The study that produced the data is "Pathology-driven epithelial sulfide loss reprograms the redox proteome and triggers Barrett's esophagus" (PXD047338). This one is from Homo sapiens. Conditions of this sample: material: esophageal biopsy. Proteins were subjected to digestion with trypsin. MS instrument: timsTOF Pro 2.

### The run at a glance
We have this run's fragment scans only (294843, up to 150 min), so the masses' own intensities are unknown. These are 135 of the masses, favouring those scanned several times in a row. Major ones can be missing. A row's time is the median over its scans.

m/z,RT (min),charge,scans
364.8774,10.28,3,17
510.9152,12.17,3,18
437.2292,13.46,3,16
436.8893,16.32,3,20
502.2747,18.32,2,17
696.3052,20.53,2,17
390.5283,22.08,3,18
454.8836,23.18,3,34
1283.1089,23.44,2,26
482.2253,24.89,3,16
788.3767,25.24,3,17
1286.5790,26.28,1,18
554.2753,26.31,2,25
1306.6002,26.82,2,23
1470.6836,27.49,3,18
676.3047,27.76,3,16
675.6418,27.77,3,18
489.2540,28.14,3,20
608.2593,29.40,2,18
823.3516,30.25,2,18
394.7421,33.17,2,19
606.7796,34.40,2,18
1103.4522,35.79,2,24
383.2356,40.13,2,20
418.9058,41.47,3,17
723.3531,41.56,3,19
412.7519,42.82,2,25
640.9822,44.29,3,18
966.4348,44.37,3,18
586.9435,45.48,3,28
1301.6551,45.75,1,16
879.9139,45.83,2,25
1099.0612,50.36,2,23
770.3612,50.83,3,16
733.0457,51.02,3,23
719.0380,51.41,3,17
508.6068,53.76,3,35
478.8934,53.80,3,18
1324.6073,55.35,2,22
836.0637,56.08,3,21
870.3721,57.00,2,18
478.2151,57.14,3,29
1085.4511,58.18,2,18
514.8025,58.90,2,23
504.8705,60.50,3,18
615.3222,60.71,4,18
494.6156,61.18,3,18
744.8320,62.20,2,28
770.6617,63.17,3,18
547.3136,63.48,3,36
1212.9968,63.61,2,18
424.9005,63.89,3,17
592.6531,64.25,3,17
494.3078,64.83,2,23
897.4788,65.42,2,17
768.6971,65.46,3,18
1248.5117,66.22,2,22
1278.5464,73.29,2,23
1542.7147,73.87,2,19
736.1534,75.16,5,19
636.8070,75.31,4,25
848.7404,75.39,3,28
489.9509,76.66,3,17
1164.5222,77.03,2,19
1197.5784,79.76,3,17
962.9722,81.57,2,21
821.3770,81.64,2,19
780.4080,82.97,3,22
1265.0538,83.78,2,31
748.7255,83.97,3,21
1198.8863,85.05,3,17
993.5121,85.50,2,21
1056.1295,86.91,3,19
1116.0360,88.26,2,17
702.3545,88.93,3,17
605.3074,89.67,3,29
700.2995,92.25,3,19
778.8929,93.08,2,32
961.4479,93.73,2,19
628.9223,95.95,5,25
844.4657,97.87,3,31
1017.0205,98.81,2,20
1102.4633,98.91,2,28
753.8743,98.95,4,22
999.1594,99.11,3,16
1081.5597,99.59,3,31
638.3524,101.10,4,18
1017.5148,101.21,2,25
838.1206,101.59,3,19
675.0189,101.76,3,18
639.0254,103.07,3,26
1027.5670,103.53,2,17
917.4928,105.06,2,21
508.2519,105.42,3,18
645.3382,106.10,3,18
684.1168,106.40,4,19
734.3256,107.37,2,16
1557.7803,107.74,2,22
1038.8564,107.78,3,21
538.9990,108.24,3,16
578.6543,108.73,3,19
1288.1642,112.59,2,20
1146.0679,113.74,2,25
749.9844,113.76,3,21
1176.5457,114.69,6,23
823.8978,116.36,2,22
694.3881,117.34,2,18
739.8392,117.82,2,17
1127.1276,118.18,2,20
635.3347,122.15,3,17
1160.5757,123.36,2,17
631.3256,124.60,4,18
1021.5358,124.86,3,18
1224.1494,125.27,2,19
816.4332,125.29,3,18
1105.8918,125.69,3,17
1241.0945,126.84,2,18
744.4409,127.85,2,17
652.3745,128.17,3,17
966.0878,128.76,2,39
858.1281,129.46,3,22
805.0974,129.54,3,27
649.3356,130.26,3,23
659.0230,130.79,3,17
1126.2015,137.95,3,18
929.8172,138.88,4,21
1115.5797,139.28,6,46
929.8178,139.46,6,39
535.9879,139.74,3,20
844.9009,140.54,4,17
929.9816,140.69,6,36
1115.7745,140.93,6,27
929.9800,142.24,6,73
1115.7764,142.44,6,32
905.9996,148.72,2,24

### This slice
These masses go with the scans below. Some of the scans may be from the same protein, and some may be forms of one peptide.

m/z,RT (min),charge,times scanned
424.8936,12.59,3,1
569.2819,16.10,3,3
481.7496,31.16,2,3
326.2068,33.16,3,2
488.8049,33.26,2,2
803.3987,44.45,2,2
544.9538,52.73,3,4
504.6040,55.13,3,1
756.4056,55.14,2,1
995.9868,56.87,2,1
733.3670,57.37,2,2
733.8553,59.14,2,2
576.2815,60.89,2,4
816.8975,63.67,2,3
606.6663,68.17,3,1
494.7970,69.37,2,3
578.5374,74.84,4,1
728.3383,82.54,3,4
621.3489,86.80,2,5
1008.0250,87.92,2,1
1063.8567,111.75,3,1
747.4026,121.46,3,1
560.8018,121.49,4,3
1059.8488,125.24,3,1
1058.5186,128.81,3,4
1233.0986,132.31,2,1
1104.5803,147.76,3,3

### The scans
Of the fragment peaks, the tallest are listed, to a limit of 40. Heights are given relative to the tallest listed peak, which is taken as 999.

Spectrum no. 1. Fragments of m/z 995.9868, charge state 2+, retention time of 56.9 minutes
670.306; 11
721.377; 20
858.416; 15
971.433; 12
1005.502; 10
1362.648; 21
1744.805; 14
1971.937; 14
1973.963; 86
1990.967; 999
Shortlist:
* GATASQLEEVFHSEKETK [60%]
Source protein: Serpin B13 (SERPINB13, Q9UIV8), if the peptide is right
Fragment matches: y6 (721.377), y7 (858.416), y8 (1005.502), y11 (1362.648), y15-NH3 (1744.805), b13-H2O²⁺ (670.306), prec (1990.967)

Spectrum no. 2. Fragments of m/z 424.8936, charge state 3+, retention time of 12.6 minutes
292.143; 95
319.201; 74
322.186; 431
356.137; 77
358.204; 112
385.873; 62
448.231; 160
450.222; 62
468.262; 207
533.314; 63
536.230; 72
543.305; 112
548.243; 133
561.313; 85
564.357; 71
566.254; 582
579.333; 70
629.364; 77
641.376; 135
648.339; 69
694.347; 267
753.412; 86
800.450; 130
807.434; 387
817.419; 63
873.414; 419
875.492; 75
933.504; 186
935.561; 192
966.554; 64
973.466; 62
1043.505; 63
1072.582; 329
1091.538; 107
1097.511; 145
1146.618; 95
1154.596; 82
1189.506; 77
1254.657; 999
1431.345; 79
Shortlist:
* EAHKLKEDFR [99%]
Source protein: ERO1-like protein alpha (ERO1A, Q96HE7)
Fragment matches: y2 (322.186), y4 (566.254), y5 (694.347), y6 (807.434), y7²⁺ (468.262), y8 (1072.582), y4-H2O (548.243), b4-H2O (448.231), b5-H2O (561.313)

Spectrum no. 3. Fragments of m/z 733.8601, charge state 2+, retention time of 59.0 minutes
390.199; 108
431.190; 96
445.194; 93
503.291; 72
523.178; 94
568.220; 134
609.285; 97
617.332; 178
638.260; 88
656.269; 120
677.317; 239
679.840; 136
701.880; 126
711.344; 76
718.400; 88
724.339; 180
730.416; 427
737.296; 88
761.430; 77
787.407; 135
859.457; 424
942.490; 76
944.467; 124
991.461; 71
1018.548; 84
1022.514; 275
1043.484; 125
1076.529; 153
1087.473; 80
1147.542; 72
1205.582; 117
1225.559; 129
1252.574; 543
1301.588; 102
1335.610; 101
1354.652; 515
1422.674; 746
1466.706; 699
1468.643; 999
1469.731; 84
Shortlist:
* LTN[Deamidated]DYELNITNR [98%]
Source protein: Serpin B13 (SERPINB13, Q9UIV8)
Fragment matches: y4 (503.291), y5 (617.332), y6 (730.416), y7 (859.457), y8 (1022.514), y10 (1252.574), y11²⁺ (677.317), b4 (445.194), b6 (737.296), y11-H2O (1335.610), prec (1466.706)

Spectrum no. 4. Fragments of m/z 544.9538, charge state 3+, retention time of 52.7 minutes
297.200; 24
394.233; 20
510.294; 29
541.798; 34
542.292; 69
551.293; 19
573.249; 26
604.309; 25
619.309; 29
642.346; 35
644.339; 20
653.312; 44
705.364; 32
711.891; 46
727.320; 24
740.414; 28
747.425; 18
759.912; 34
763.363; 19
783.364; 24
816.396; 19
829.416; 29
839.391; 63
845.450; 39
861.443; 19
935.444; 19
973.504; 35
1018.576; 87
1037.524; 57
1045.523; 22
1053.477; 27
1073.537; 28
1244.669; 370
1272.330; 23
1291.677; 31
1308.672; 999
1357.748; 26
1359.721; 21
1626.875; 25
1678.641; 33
Shortlist:
* GGPLPEPRPLM[Oxidation]AEPR [40%]
Source protein: Cleavage stimulation factor subunit 2 (CSTF2, P33240), if the peptide is right
Fragment matches: y7 (829.416), y9²⁺ (541.798), y11 (1308.672), y13²⁺ (759.912), b6 (551.293)

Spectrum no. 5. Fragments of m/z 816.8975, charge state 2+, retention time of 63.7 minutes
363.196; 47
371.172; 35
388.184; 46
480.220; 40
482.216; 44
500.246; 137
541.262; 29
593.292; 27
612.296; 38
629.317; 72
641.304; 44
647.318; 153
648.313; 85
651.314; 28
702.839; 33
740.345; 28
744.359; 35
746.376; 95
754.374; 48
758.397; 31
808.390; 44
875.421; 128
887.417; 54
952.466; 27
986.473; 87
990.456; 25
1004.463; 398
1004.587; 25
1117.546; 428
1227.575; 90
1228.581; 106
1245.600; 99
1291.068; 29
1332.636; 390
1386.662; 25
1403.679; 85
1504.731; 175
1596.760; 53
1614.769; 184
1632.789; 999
Shortlist:
* GATASQLEEVFHSEK [99%]
Source protein: Serpin B13 (SERPINB13, Q9UIV8)
Fragment matches: y4 (500.246), y5 (647.318), y6 (746.376), y7 (875.421), y8 (1004.463), y9 (1117.546), y10 (1245.600), y11 (1332.636), y12 (1403.679), y13 (1504.731), b5 (388.184), b7 (629.317), b9 (887.417), b10 (986.473), y10-H2O (1227.575), y10-NH3 (1228.581), y12-NH3 (1386.662), y13-NH3²⁺ (744.359), b7-NH3 (612.296), b8-H2O (740.345), prec-NH3²⁺ (808.390)

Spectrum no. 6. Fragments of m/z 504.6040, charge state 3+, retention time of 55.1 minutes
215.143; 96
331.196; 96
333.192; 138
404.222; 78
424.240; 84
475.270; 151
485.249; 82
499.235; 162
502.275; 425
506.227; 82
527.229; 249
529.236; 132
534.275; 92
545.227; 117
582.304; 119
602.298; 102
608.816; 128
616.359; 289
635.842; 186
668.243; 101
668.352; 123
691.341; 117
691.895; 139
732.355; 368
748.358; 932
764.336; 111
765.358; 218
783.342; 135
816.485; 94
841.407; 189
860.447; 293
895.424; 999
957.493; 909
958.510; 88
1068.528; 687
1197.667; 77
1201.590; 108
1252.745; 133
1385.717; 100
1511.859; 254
Shortlist:
* ELALQPKDDIVDR [90%]
Source protein: Glycine--tRNA ligase (GARS1, P41250)
Fragment matches: y6 (732.355), y7 (860.447), y8 (957.493), y12²⁺ (691.895), y9-NH3 (1068.528), y9-H2O²⁺ (534.275), a2 (215.143)

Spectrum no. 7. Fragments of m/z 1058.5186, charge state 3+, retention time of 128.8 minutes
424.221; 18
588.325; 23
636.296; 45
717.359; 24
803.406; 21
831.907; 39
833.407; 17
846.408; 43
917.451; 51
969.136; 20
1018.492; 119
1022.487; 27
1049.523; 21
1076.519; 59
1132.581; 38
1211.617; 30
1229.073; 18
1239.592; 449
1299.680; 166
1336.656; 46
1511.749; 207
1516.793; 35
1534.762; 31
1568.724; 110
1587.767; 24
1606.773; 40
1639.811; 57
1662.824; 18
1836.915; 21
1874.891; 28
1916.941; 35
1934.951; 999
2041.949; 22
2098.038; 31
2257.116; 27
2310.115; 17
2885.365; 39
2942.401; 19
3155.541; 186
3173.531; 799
Shortlist:
* KSDLFQEDLYPPTAGPDPALTAEEWLGGR [99%]
Source protein: Coronin-1A (CORO1A, P31146)
Fragment matches: y5 (588.325), y6 (717.359), y7 (846.408), y8 (917.451), y9 (1018.492), y12 (1299.680), y14 (1511.749), y16 (1639.811), y19 (1934.951), y20 (2098.038), y20²⁺ (1049.523), b9 (1076.519), b10 (1239.592), b11 (1336.656), b13 (1534.762), b14²⁺ (803.406), b15 (1662.824), b15²⁺ (831.907), b17 (1874.891), b21 (2257.116), b23²⁺ (1229.073), b26 (2885.365), b27 (2942.401), y19-H2O (1916.941), b14-H2O (1587.767), b22-H2O (2310.115), prec (3173.531), internal-PPTAG (424.221)

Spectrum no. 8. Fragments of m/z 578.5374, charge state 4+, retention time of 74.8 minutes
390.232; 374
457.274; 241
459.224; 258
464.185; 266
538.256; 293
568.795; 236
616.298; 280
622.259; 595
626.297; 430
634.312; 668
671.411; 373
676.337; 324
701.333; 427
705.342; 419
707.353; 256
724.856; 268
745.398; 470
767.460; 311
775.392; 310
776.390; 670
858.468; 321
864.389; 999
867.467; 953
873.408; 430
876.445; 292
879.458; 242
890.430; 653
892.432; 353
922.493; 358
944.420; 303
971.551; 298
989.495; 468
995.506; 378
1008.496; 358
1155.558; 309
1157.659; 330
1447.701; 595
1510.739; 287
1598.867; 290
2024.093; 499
Shortlist:
* YYHASLEPVDFVNAADESRK [90%]
Source protein: Serpin B13 (SERPINB13, Q9UIV8)
Fragment matches: y5 (634.312), y6 (705.342), y7 (776.390), y8 (890.430), y9 (989.495), y10²⁺ (568.795), y11²⁺ (626.297), y13 (1447.701), b3 (464.185), b5 (622.259), b7 (864.389), y5-H2O (616.298), y8-NH3 (873.408), internal-PVDF (459.224)

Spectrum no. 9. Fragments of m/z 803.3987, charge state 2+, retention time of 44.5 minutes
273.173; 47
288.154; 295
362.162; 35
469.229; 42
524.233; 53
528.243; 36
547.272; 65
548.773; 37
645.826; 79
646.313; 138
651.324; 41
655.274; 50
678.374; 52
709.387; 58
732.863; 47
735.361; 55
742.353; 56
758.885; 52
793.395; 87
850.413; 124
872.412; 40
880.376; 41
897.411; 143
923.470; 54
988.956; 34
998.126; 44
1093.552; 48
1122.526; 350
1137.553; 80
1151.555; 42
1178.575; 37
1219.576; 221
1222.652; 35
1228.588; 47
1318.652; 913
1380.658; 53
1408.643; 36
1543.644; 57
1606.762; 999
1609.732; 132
Shortlist:
* GGKPEPPAM[Dioxidation]PQPVPTA [40%]
Source protein: Small ribosomal subunit protein uS3 (RPS3, P23396), if the peptide is right
Fragment matches: y3 (288.154), y7 (709.387), y8 (872.412), y11 (1137.553), b9 (897.411), b11 (1122.526), b12 (1219.576), b13 (1318.652), b15²⁺ (758.885), b7-NH3 (646.313), b9-NH3 (880.376), b13-NH3²⁺ (651.324), internal-PEPPAM[Dioxidation] (655.274)

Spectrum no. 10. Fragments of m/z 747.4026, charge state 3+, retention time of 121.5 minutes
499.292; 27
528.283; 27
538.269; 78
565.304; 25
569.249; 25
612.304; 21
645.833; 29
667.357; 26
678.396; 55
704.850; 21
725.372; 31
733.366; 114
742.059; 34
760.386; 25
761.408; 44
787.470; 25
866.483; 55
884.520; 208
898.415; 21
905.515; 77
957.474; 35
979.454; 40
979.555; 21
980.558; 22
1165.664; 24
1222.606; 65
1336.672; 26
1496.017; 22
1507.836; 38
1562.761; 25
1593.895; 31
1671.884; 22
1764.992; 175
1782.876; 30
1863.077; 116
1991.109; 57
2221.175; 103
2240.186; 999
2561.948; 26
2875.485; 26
Shortlist:
* DLRNPHPSSAFLNLIGFVSR [90%]
Source protein: Biliverdin reductase A (BLVRA, P53004)
Fragment matches: y5 (565.304), y6 (678.396), y8 (905.515), y10 (1165.664), y14 (1507.836), b6 (733.366), b10²⁺ (538.269), b11 (1222.606), b13²⁺ (725.372), prec (2240.186)

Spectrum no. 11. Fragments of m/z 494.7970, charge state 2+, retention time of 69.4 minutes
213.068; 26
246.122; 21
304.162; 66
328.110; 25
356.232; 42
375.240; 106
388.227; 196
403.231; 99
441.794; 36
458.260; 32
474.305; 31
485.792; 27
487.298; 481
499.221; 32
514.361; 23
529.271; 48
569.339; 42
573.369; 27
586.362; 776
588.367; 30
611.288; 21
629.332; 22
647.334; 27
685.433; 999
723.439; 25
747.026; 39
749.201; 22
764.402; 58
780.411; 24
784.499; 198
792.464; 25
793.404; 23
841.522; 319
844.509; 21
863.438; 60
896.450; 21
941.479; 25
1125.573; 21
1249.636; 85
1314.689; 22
Shortlist:
* FGVVVVGVGR [99%]
Source protein: Biliverdin reductase A (BLVRA, P53004)
Fragment matches: y4 (388.227), y5 (487.298), y6 (586.362), y7 (685.433), y8 (784.499), y9 (841.522), b3 (304.162), b4 (403.231), y6-NH3 (569.339), prec-H2O²⁺ (485.792)

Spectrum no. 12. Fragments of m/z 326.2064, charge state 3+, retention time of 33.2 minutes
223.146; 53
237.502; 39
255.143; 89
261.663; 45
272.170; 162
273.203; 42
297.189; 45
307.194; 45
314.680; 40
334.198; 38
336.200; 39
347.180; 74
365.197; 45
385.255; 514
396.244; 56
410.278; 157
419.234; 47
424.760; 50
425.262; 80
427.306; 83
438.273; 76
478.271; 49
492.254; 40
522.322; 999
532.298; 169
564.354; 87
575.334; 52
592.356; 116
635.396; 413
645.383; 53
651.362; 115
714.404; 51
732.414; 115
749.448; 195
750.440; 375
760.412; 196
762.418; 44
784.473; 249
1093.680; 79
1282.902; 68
Shortlist:
* KVNLHLPR [99%]
Source protein: Serpin B13 (SERPINB13, Q9UIV8)
Fragment matches: y2 (272.170), y3 (385.255), y4 (522.322), y4²⁺ (261.663), y5 (635.396), y6 (749.448), y7²⁺ (424.760), b5 (592.356), y2-NH3 (255.143), y6-NH3 (732.414), b4-NH3 (438.273), b5-NH3 (575.334), b7-H2O (784.473)

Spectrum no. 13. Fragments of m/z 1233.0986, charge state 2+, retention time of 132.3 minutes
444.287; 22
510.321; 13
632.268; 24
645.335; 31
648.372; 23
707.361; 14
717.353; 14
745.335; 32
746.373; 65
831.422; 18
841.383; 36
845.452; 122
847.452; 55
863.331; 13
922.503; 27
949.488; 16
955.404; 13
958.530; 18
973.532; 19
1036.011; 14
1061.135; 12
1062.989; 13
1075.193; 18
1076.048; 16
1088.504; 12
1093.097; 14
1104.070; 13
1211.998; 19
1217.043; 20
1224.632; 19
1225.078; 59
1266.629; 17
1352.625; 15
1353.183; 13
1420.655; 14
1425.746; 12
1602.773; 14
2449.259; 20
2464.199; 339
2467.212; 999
Shortlist:
* NAADM[Oxidation]ILLDDNFASIVTGVEQGR [90%]
Source protein: Potassium-transporting ATPase alpha chain 1 (ATP4A, P20648)
Fragment matches: y6 (645.335), y7 (746.373), y8 (845.452), y9 (958.530), b6 (632.268), b10 (1088.504), b13 (1420.655), b15-H2O (1602.773)

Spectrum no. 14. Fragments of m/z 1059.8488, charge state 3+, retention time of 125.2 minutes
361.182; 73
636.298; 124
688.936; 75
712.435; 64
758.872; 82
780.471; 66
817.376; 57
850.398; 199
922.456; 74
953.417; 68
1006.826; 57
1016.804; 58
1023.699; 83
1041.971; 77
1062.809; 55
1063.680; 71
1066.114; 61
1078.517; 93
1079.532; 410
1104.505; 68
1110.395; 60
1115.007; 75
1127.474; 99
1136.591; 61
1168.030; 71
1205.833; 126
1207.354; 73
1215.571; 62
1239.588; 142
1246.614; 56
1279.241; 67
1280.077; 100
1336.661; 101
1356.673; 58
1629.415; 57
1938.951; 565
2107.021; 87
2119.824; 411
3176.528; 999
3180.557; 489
Shortlist:
* KSDLFQEDLYPPTAGPDPALTAEEW[Trp->Kynurenin]LGGR [25%]
* SFSLYSRVQATFRNADAPSPQAFDEMLK at M+1 [5%]
Source protein: Coronin-1A (CORO1A, P31146), if the peptide is right
Fragment matches (first sequence): y6²⁺ (361.182), y7 (850.398), y19 (1938.951), b10 (1239.588), b11 (1336.661), b20²⁺ (1078.517), b13-H2O²⁺ (758.872)

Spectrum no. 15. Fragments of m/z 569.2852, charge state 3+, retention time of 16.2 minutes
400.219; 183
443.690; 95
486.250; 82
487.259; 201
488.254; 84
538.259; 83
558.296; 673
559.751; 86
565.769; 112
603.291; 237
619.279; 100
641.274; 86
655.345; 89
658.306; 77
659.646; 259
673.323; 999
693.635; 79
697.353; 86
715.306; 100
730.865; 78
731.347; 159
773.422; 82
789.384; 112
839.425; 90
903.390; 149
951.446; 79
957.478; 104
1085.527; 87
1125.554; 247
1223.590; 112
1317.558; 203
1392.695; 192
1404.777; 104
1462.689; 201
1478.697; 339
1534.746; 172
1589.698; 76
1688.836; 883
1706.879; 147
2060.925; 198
Shortlist:
* QVQQHQGNLDASGPAR [90%]
Source protein: Cytochrome P450 2S1 (CYP2S1, Q96SQ9)
Fragment matches: y5 (487.259), y6 (558.296), y7 (673.323), y10 (957.478), y11 (1085.527), y14 (1478.697), y15²⁺ (789.384), b5-H2O (603.291), b6-H2O (731.347), b10-H2O²⁺ (565.769)

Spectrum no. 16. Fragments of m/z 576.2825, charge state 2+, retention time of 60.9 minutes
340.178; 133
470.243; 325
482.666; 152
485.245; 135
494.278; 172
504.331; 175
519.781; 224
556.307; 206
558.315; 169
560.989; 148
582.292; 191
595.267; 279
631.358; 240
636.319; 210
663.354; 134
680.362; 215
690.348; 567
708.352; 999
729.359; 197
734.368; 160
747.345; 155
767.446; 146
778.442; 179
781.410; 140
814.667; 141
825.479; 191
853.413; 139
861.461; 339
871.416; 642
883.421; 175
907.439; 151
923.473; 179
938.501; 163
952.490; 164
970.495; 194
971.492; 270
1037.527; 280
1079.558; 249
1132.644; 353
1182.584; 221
Shortlist: unknown

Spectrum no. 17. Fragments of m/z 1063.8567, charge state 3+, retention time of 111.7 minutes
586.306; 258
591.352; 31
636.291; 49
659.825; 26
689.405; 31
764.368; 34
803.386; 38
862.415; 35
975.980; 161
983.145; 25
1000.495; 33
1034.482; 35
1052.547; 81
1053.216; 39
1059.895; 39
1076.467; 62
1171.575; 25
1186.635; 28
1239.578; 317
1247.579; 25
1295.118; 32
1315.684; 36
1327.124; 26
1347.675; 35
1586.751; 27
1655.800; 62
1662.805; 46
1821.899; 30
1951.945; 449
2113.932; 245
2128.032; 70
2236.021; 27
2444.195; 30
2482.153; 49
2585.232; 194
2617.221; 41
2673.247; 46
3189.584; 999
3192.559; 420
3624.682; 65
Shortlist:
* KSDLFQEDLYPPTAGPDPALTAEEW[Oxidation]LGGR [35%]
Source protein: Coronin-1A (CORO1A, P31146), if the peptide is right
Fragment matches: y7 (862.415), y9 (1034.482), y12 (1315.684), y14²⁺ (764.368), y16 (1655.800), y19²⁺ (975.980), y22²⁺ (1171.575), b10 (1239.578), b14²⁺ (803.386), b15 (1662.805), b11-H2O²⁺ (659.825)

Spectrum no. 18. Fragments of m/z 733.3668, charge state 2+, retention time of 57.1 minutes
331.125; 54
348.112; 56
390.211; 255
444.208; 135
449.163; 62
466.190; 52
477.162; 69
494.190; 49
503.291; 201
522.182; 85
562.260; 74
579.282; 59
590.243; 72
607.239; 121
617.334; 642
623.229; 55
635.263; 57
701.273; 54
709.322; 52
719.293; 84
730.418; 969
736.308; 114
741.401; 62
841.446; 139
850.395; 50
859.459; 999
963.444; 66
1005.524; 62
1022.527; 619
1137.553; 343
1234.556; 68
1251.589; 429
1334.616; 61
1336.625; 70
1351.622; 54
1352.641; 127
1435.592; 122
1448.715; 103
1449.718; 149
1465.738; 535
Compared with scan 3, the neutral mass is about 0.99 Da lighter. Recurring here: scan 3's y4, y5, y6, y7 and y8. Moved by the same mass: that scan's b4 to 444.208, b6 to 736.308, y10 to 1251.589.
Shortlist:
* LTNDYELNITNR [99%]
Source protein: Serpin B13 (SERPINB13, Q9UIV8)
Fragment matches: y3 (390.211), y4 (503.291), y5 (617.334), y6 (730.418), y7 (859.459), y8 (1022.527), y9 (1137.553), y10 (1251.589), y11 (1352.641), b4 (444.208), b6 (736.308), b8 (963.444), y7-H2O (841.446), y10-NH3 (1234.556), y11-H2O (1334.616), b5-NH3 (590.243), b6-NH3 (719.293), internal-TND (331.125), internal-TNDY (494.190), internal-NDYE (522.182)

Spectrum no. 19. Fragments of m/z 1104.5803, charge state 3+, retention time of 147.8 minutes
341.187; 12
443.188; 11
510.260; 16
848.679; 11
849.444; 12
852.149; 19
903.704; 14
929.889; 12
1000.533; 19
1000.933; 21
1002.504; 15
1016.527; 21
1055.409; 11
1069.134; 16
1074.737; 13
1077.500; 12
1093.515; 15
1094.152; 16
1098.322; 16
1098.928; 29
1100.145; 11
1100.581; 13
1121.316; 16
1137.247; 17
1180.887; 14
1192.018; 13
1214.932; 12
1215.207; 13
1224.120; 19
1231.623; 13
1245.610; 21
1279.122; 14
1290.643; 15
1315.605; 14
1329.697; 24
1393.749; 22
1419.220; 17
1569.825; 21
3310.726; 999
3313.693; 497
Shortlist: no reliable match

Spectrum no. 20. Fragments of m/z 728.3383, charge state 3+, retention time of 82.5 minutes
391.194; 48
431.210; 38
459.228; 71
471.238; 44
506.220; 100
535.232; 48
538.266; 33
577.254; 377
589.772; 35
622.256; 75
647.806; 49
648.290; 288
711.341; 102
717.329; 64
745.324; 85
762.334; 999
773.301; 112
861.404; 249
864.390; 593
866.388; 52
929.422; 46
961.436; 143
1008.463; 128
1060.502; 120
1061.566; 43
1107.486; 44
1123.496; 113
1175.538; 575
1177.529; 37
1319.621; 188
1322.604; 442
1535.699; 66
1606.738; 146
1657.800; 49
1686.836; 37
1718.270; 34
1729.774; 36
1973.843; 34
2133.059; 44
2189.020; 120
Shortlist:
* YYHASLEPVDFVNAADESR [99%]
Source protein: Serpin B13 (SERPINB13, Q9UIV8)
Fragment matches: y3 (391.194), y4 (506.220), y5 (577.254), y6 (648.290), y7 (762.334), y8 (861.404), y8²⁺ (431.210), y9 (1008.463), y10 (1123.496), y12 (1319.621), b4 (535.232), b5 (622.256), b7 (864.390), b8 (961.436), b9 (1060.502), b10 (1175.538), b11 (1322.604), b12²⁺ (711.341), b13 (1535.699), b14 (1606.738), y7-NH3 (745.324), b6-H2O (717.329)

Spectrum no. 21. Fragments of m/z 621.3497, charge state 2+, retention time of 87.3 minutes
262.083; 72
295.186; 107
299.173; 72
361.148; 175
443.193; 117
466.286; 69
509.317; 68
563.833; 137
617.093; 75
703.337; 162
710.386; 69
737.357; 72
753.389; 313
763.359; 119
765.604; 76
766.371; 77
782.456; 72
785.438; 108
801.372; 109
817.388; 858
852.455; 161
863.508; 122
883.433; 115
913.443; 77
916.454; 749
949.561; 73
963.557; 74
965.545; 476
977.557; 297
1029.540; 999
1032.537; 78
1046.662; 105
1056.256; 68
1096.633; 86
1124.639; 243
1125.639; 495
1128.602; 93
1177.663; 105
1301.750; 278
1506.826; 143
Shortlist:
* LVLVNM[Oxidation]VYFK [99%]
Source protein: Serpin B13 (SERPINB13, Q9UIV8)
Fragment matches: y5 (703.337), y6 (817.388), y7 (916.454), y8 (1029.540), y9 (1128.602), y6-CH4SO (753.389), y7-CH4SO (852.455), y8-CH4SO (965.545)

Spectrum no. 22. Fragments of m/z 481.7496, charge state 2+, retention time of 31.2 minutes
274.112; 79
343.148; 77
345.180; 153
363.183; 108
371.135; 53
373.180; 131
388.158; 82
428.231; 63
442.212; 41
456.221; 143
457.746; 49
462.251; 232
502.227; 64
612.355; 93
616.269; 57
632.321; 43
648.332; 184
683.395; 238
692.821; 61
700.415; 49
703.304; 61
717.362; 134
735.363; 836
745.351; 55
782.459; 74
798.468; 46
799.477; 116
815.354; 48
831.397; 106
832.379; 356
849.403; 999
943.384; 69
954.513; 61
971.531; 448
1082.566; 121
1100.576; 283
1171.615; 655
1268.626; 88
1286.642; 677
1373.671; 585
Shortlist:
* INSWVESK [99%]
Source protein: Serpin B13 (SERPINB13, Q9UIV8)
Fragment matches: y3 (363.183), y4 (462.251), y5 (648.332), y6 (735.363), y7 (849.403), y3-H2O (345.180), y6-H2O (717.362), y7-H2O (831.397), y7-NH3 (832.379), internal-NSW (388.158), internal-SWVE (502.227)
Another precursor seems to contribute: ASDAEGDVAALNRR (3+, m/z 482.24): y6 (700.415), y9 (971.531), y10 (1100.576), y11 (1171.615), y12 (1286.642), y13 (1373.671)

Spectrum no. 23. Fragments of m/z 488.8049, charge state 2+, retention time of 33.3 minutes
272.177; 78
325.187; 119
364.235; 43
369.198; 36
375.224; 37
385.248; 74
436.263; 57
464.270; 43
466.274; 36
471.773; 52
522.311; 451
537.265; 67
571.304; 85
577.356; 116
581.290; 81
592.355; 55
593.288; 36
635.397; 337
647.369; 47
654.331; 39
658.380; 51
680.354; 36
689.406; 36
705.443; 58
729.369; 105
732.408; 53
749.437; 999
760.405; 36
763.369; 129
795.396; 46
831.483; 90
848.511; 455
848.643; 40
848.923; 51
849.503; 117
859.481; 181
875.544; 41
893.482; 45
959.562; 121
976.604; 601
The same neutral mass as scan 12, in a different charge state and at about the same time. The peaks in common include that scan's b5, y2, y4, y5 and y6.
Shortlist:
* KVNLHLPR [99%]
Source protein: Serpin B13 (SERPINB13, Q9UIV8)
Fragment matches: y2 (272.177), y4 (522.311), y5 (635.397), y6 (749.437), y6²⁺ (375.224), y7 (848.511), b5 (592.355), b6 (705.443), y6-NH3 (732.408), y7-NH3 (831.483), b3-NH3 (325.187), prec (976.604), internal-LHL (364.235)

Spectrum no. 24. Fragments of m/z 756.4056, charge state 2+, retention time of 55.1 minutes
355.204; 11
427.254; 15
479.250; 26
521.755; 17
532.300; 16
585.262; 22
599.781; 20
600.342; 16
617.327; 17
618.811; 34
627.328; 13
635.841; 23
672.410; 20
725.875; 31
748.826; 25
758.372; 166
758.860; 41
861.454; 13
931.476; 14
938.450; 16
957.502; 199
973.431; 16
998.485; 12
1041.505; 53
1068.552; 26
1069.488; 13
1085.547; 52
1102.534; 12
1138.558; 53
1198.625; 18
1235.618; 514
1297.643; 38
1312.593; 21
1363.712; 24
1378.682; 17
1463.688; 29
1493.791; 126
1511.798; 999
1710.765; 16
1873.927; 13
Shortlist:
* ELALQPKDDIVDR [90%]
Source protein: Glycine--tRNA ligase (GARS1, P41250)
Fragment matches: y5 (617.327), y8 (957.502), y8²⁺ (479.250), y9 (1085.547), y10 (1198.625), b4 (427.254), y9-NH3 (1068.552), prec (1511.798)

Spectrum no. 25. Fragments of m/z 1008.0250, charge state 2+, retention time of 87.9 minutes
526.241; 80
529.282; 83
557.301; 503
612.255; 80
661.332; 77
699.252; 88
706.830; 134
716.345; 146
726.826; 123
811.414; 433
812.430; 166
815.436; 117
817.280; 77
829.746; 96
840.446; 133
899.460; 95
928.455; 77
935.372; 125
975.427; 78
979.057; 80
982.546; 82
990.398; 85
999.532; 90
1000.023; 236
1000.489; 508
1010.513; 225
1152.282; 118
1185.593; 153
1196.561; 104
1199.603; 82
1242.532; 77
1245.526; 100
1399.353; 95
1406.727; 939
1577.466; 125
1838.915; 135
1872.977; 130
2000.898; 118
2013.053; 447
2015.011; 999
Shortlist:
* LAIQEIM[Oxidation]SLTSPSAPPTSR [90%]
Source protein: Liprin-alpha-1 (PPFIA1, Q13136)
Fragment matches: y5 (557.301), y8 (812.430), y9 (899.460), b7 (815.436), prec-NH3²⁺ (999.532)

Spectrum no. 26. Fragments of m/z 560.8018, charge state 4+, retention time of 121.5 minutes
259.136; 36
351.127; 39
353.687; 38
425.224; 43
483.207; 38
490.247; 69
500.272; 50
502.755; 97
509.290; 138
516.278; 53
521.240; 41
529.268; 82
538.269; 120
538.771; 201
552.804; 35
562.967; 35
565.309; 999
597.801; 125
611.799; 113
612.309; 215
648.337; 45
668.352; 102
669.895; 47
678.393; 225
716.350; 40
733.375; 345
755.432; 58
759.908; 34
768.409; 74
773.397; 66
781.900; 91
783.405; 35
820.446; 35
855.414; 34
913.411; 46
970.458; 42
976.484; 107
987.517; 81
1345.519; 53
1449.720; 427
The same neutral mass as scan 10, at another charge and at about the same time. The peaks in common include scan 10's b6, b10²⁺, y5 and y6.
Shortlist:
* DLRNPHPSSAFLNLIGFVSR [90%]
Source protein: Biliverdin reductase A (BLVRA, P53004)
Fragment matches: y5 (565.309), y6 (678.393), b6 (733.375), b9²⁺ (502.755), b10²⁺ (538.269), b11²⁺ (611.799), b12²⁺ (668.352), b13 (1449.720), b14²⁺ (781.900), b6-NH3 (716.350), b10-H2O²⁺ (529.268), b14-NH3²⁺ (773.397)

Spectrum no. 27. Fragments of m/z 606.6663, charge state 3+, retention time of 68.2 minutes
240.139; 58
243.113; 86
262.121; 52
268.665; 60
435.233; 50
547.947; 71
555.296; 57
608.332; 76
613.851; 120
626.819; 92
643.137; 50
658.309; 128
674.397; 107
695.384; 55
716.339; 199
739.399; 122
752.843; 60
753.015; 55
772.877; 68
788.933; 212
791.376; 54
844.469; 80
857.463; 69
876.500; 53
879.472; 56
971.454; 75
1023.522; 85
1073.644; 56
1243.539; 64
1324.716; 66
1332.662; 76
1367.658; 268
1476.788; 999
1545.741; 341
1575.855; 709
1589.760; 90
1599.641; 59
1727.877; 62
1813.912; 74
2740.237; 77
Shortlist:
* NQVSYVRPAEPAFLAR [90%]
Source protein: Uncharacterized protein KIAA1143 (KIAA1143, Q96AT1)
Fragment matches: y6 (674.397), y11²⁺ (613.851), y12²⁺ (695.384), y13 (1476.788), y14 (1575.855)

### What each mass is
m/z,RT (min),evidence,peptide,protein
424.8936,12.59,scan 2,EAHKLKEDFR,ERO1A
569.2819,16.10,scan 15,QVQQHQGNLDASGPAR,CYP2S1
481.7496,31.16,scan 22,INSWVESK,SERPINB13
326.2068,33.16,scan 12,KVNLHLPR,SERPINB13
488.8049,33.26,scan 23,KVNLHLPR,SERPINB13
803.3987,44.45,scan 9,GGKPEPPAM[Dioxidation]PQPVPTA (only a guess),"RPS3, if the peptide is right"
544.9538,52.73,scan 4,GGPLPEPRPLM[Oxidation]AEPR (only a guess),"CSTF2, if the peptide is right"
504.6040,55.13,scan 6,ELALQPKDDIVDR,GARS1
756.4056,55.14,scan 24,ELALQPKDDIVDR,GARS1
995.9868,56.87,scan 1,GATASQLEEVFHSEKETK (uncertain),"SERPINB13, if the peptide is right"
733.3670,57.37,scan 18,LTNDYELNITNR,SERPINB13
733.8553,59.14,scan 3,LTN[Deamidated]DYELNITNR,SERPINB13
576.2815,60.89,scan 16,unassigned,-
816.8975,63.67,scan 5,GATASQLEEVFHSEK,SERPINB13
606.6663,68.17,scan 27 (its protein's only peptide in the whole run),NQVSYVRPAEPAFLAR,KIAA1143 (rests on one peptide)
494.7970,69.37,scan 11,FGVVVVGVGR,BLVRA
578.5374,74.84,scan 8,YYHASLEPVDFVNAADESRK,SERPINB13
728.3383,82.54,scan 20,YYHASLEPVDFVNAADESR,SERPINB13
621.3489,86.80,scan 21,LVLVNM[Oxidation]VYFK,SERPINB13
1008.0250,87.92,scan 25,LAIQEIM[Oxidation]SLTSPSAPPTSR,PPFIA1
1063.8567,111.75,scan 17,KSDLFQEDLYPPTAGPDPALTAEEW[Oxidation]LGGR (only a guess),"CORO1A, if the peptide is right"
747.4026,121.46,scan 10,DLRNPHPSSAFLNLIGFVSR,BLVRA
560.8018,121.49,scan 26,DLRNPHPSSAFLNLIGFVSR,BLVRA
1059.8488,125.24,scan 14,KSDLFQEDLYPPTAGPDPALTAEEW[Trp->Kynurenin]LGGR (only a guess),"CORO1A, if the peptide is right"
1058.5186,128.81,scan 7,KSDLFQEDLYPPTAGPDPALTAEEWLGGR,CORO1A
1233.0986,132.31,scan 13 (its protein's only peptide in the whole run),NAADM[Oxidation]ILLDDNFASIVTGVEQGR,ATP4A (rests on one peptide)
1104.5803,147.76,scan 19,unassigned,-

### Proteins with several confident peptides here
- Scans 3, 5, 8, 12, 18, 20, 21, 22 and 23: 7 peptides of Serpin B13 (SERPINB13, Q9UIV8). These scans cover residues 47-61, 96-107, 127-146, 148-155, 175-184 and 280-287 of its 391 residues. Scan 1 may belong here too.
- Scans 10, 11 and 26: 2 peptides of Biliverdin reductase A (BLVRA, P53004). These scans cover residues 9-18 and 26-45 of its 296 residues.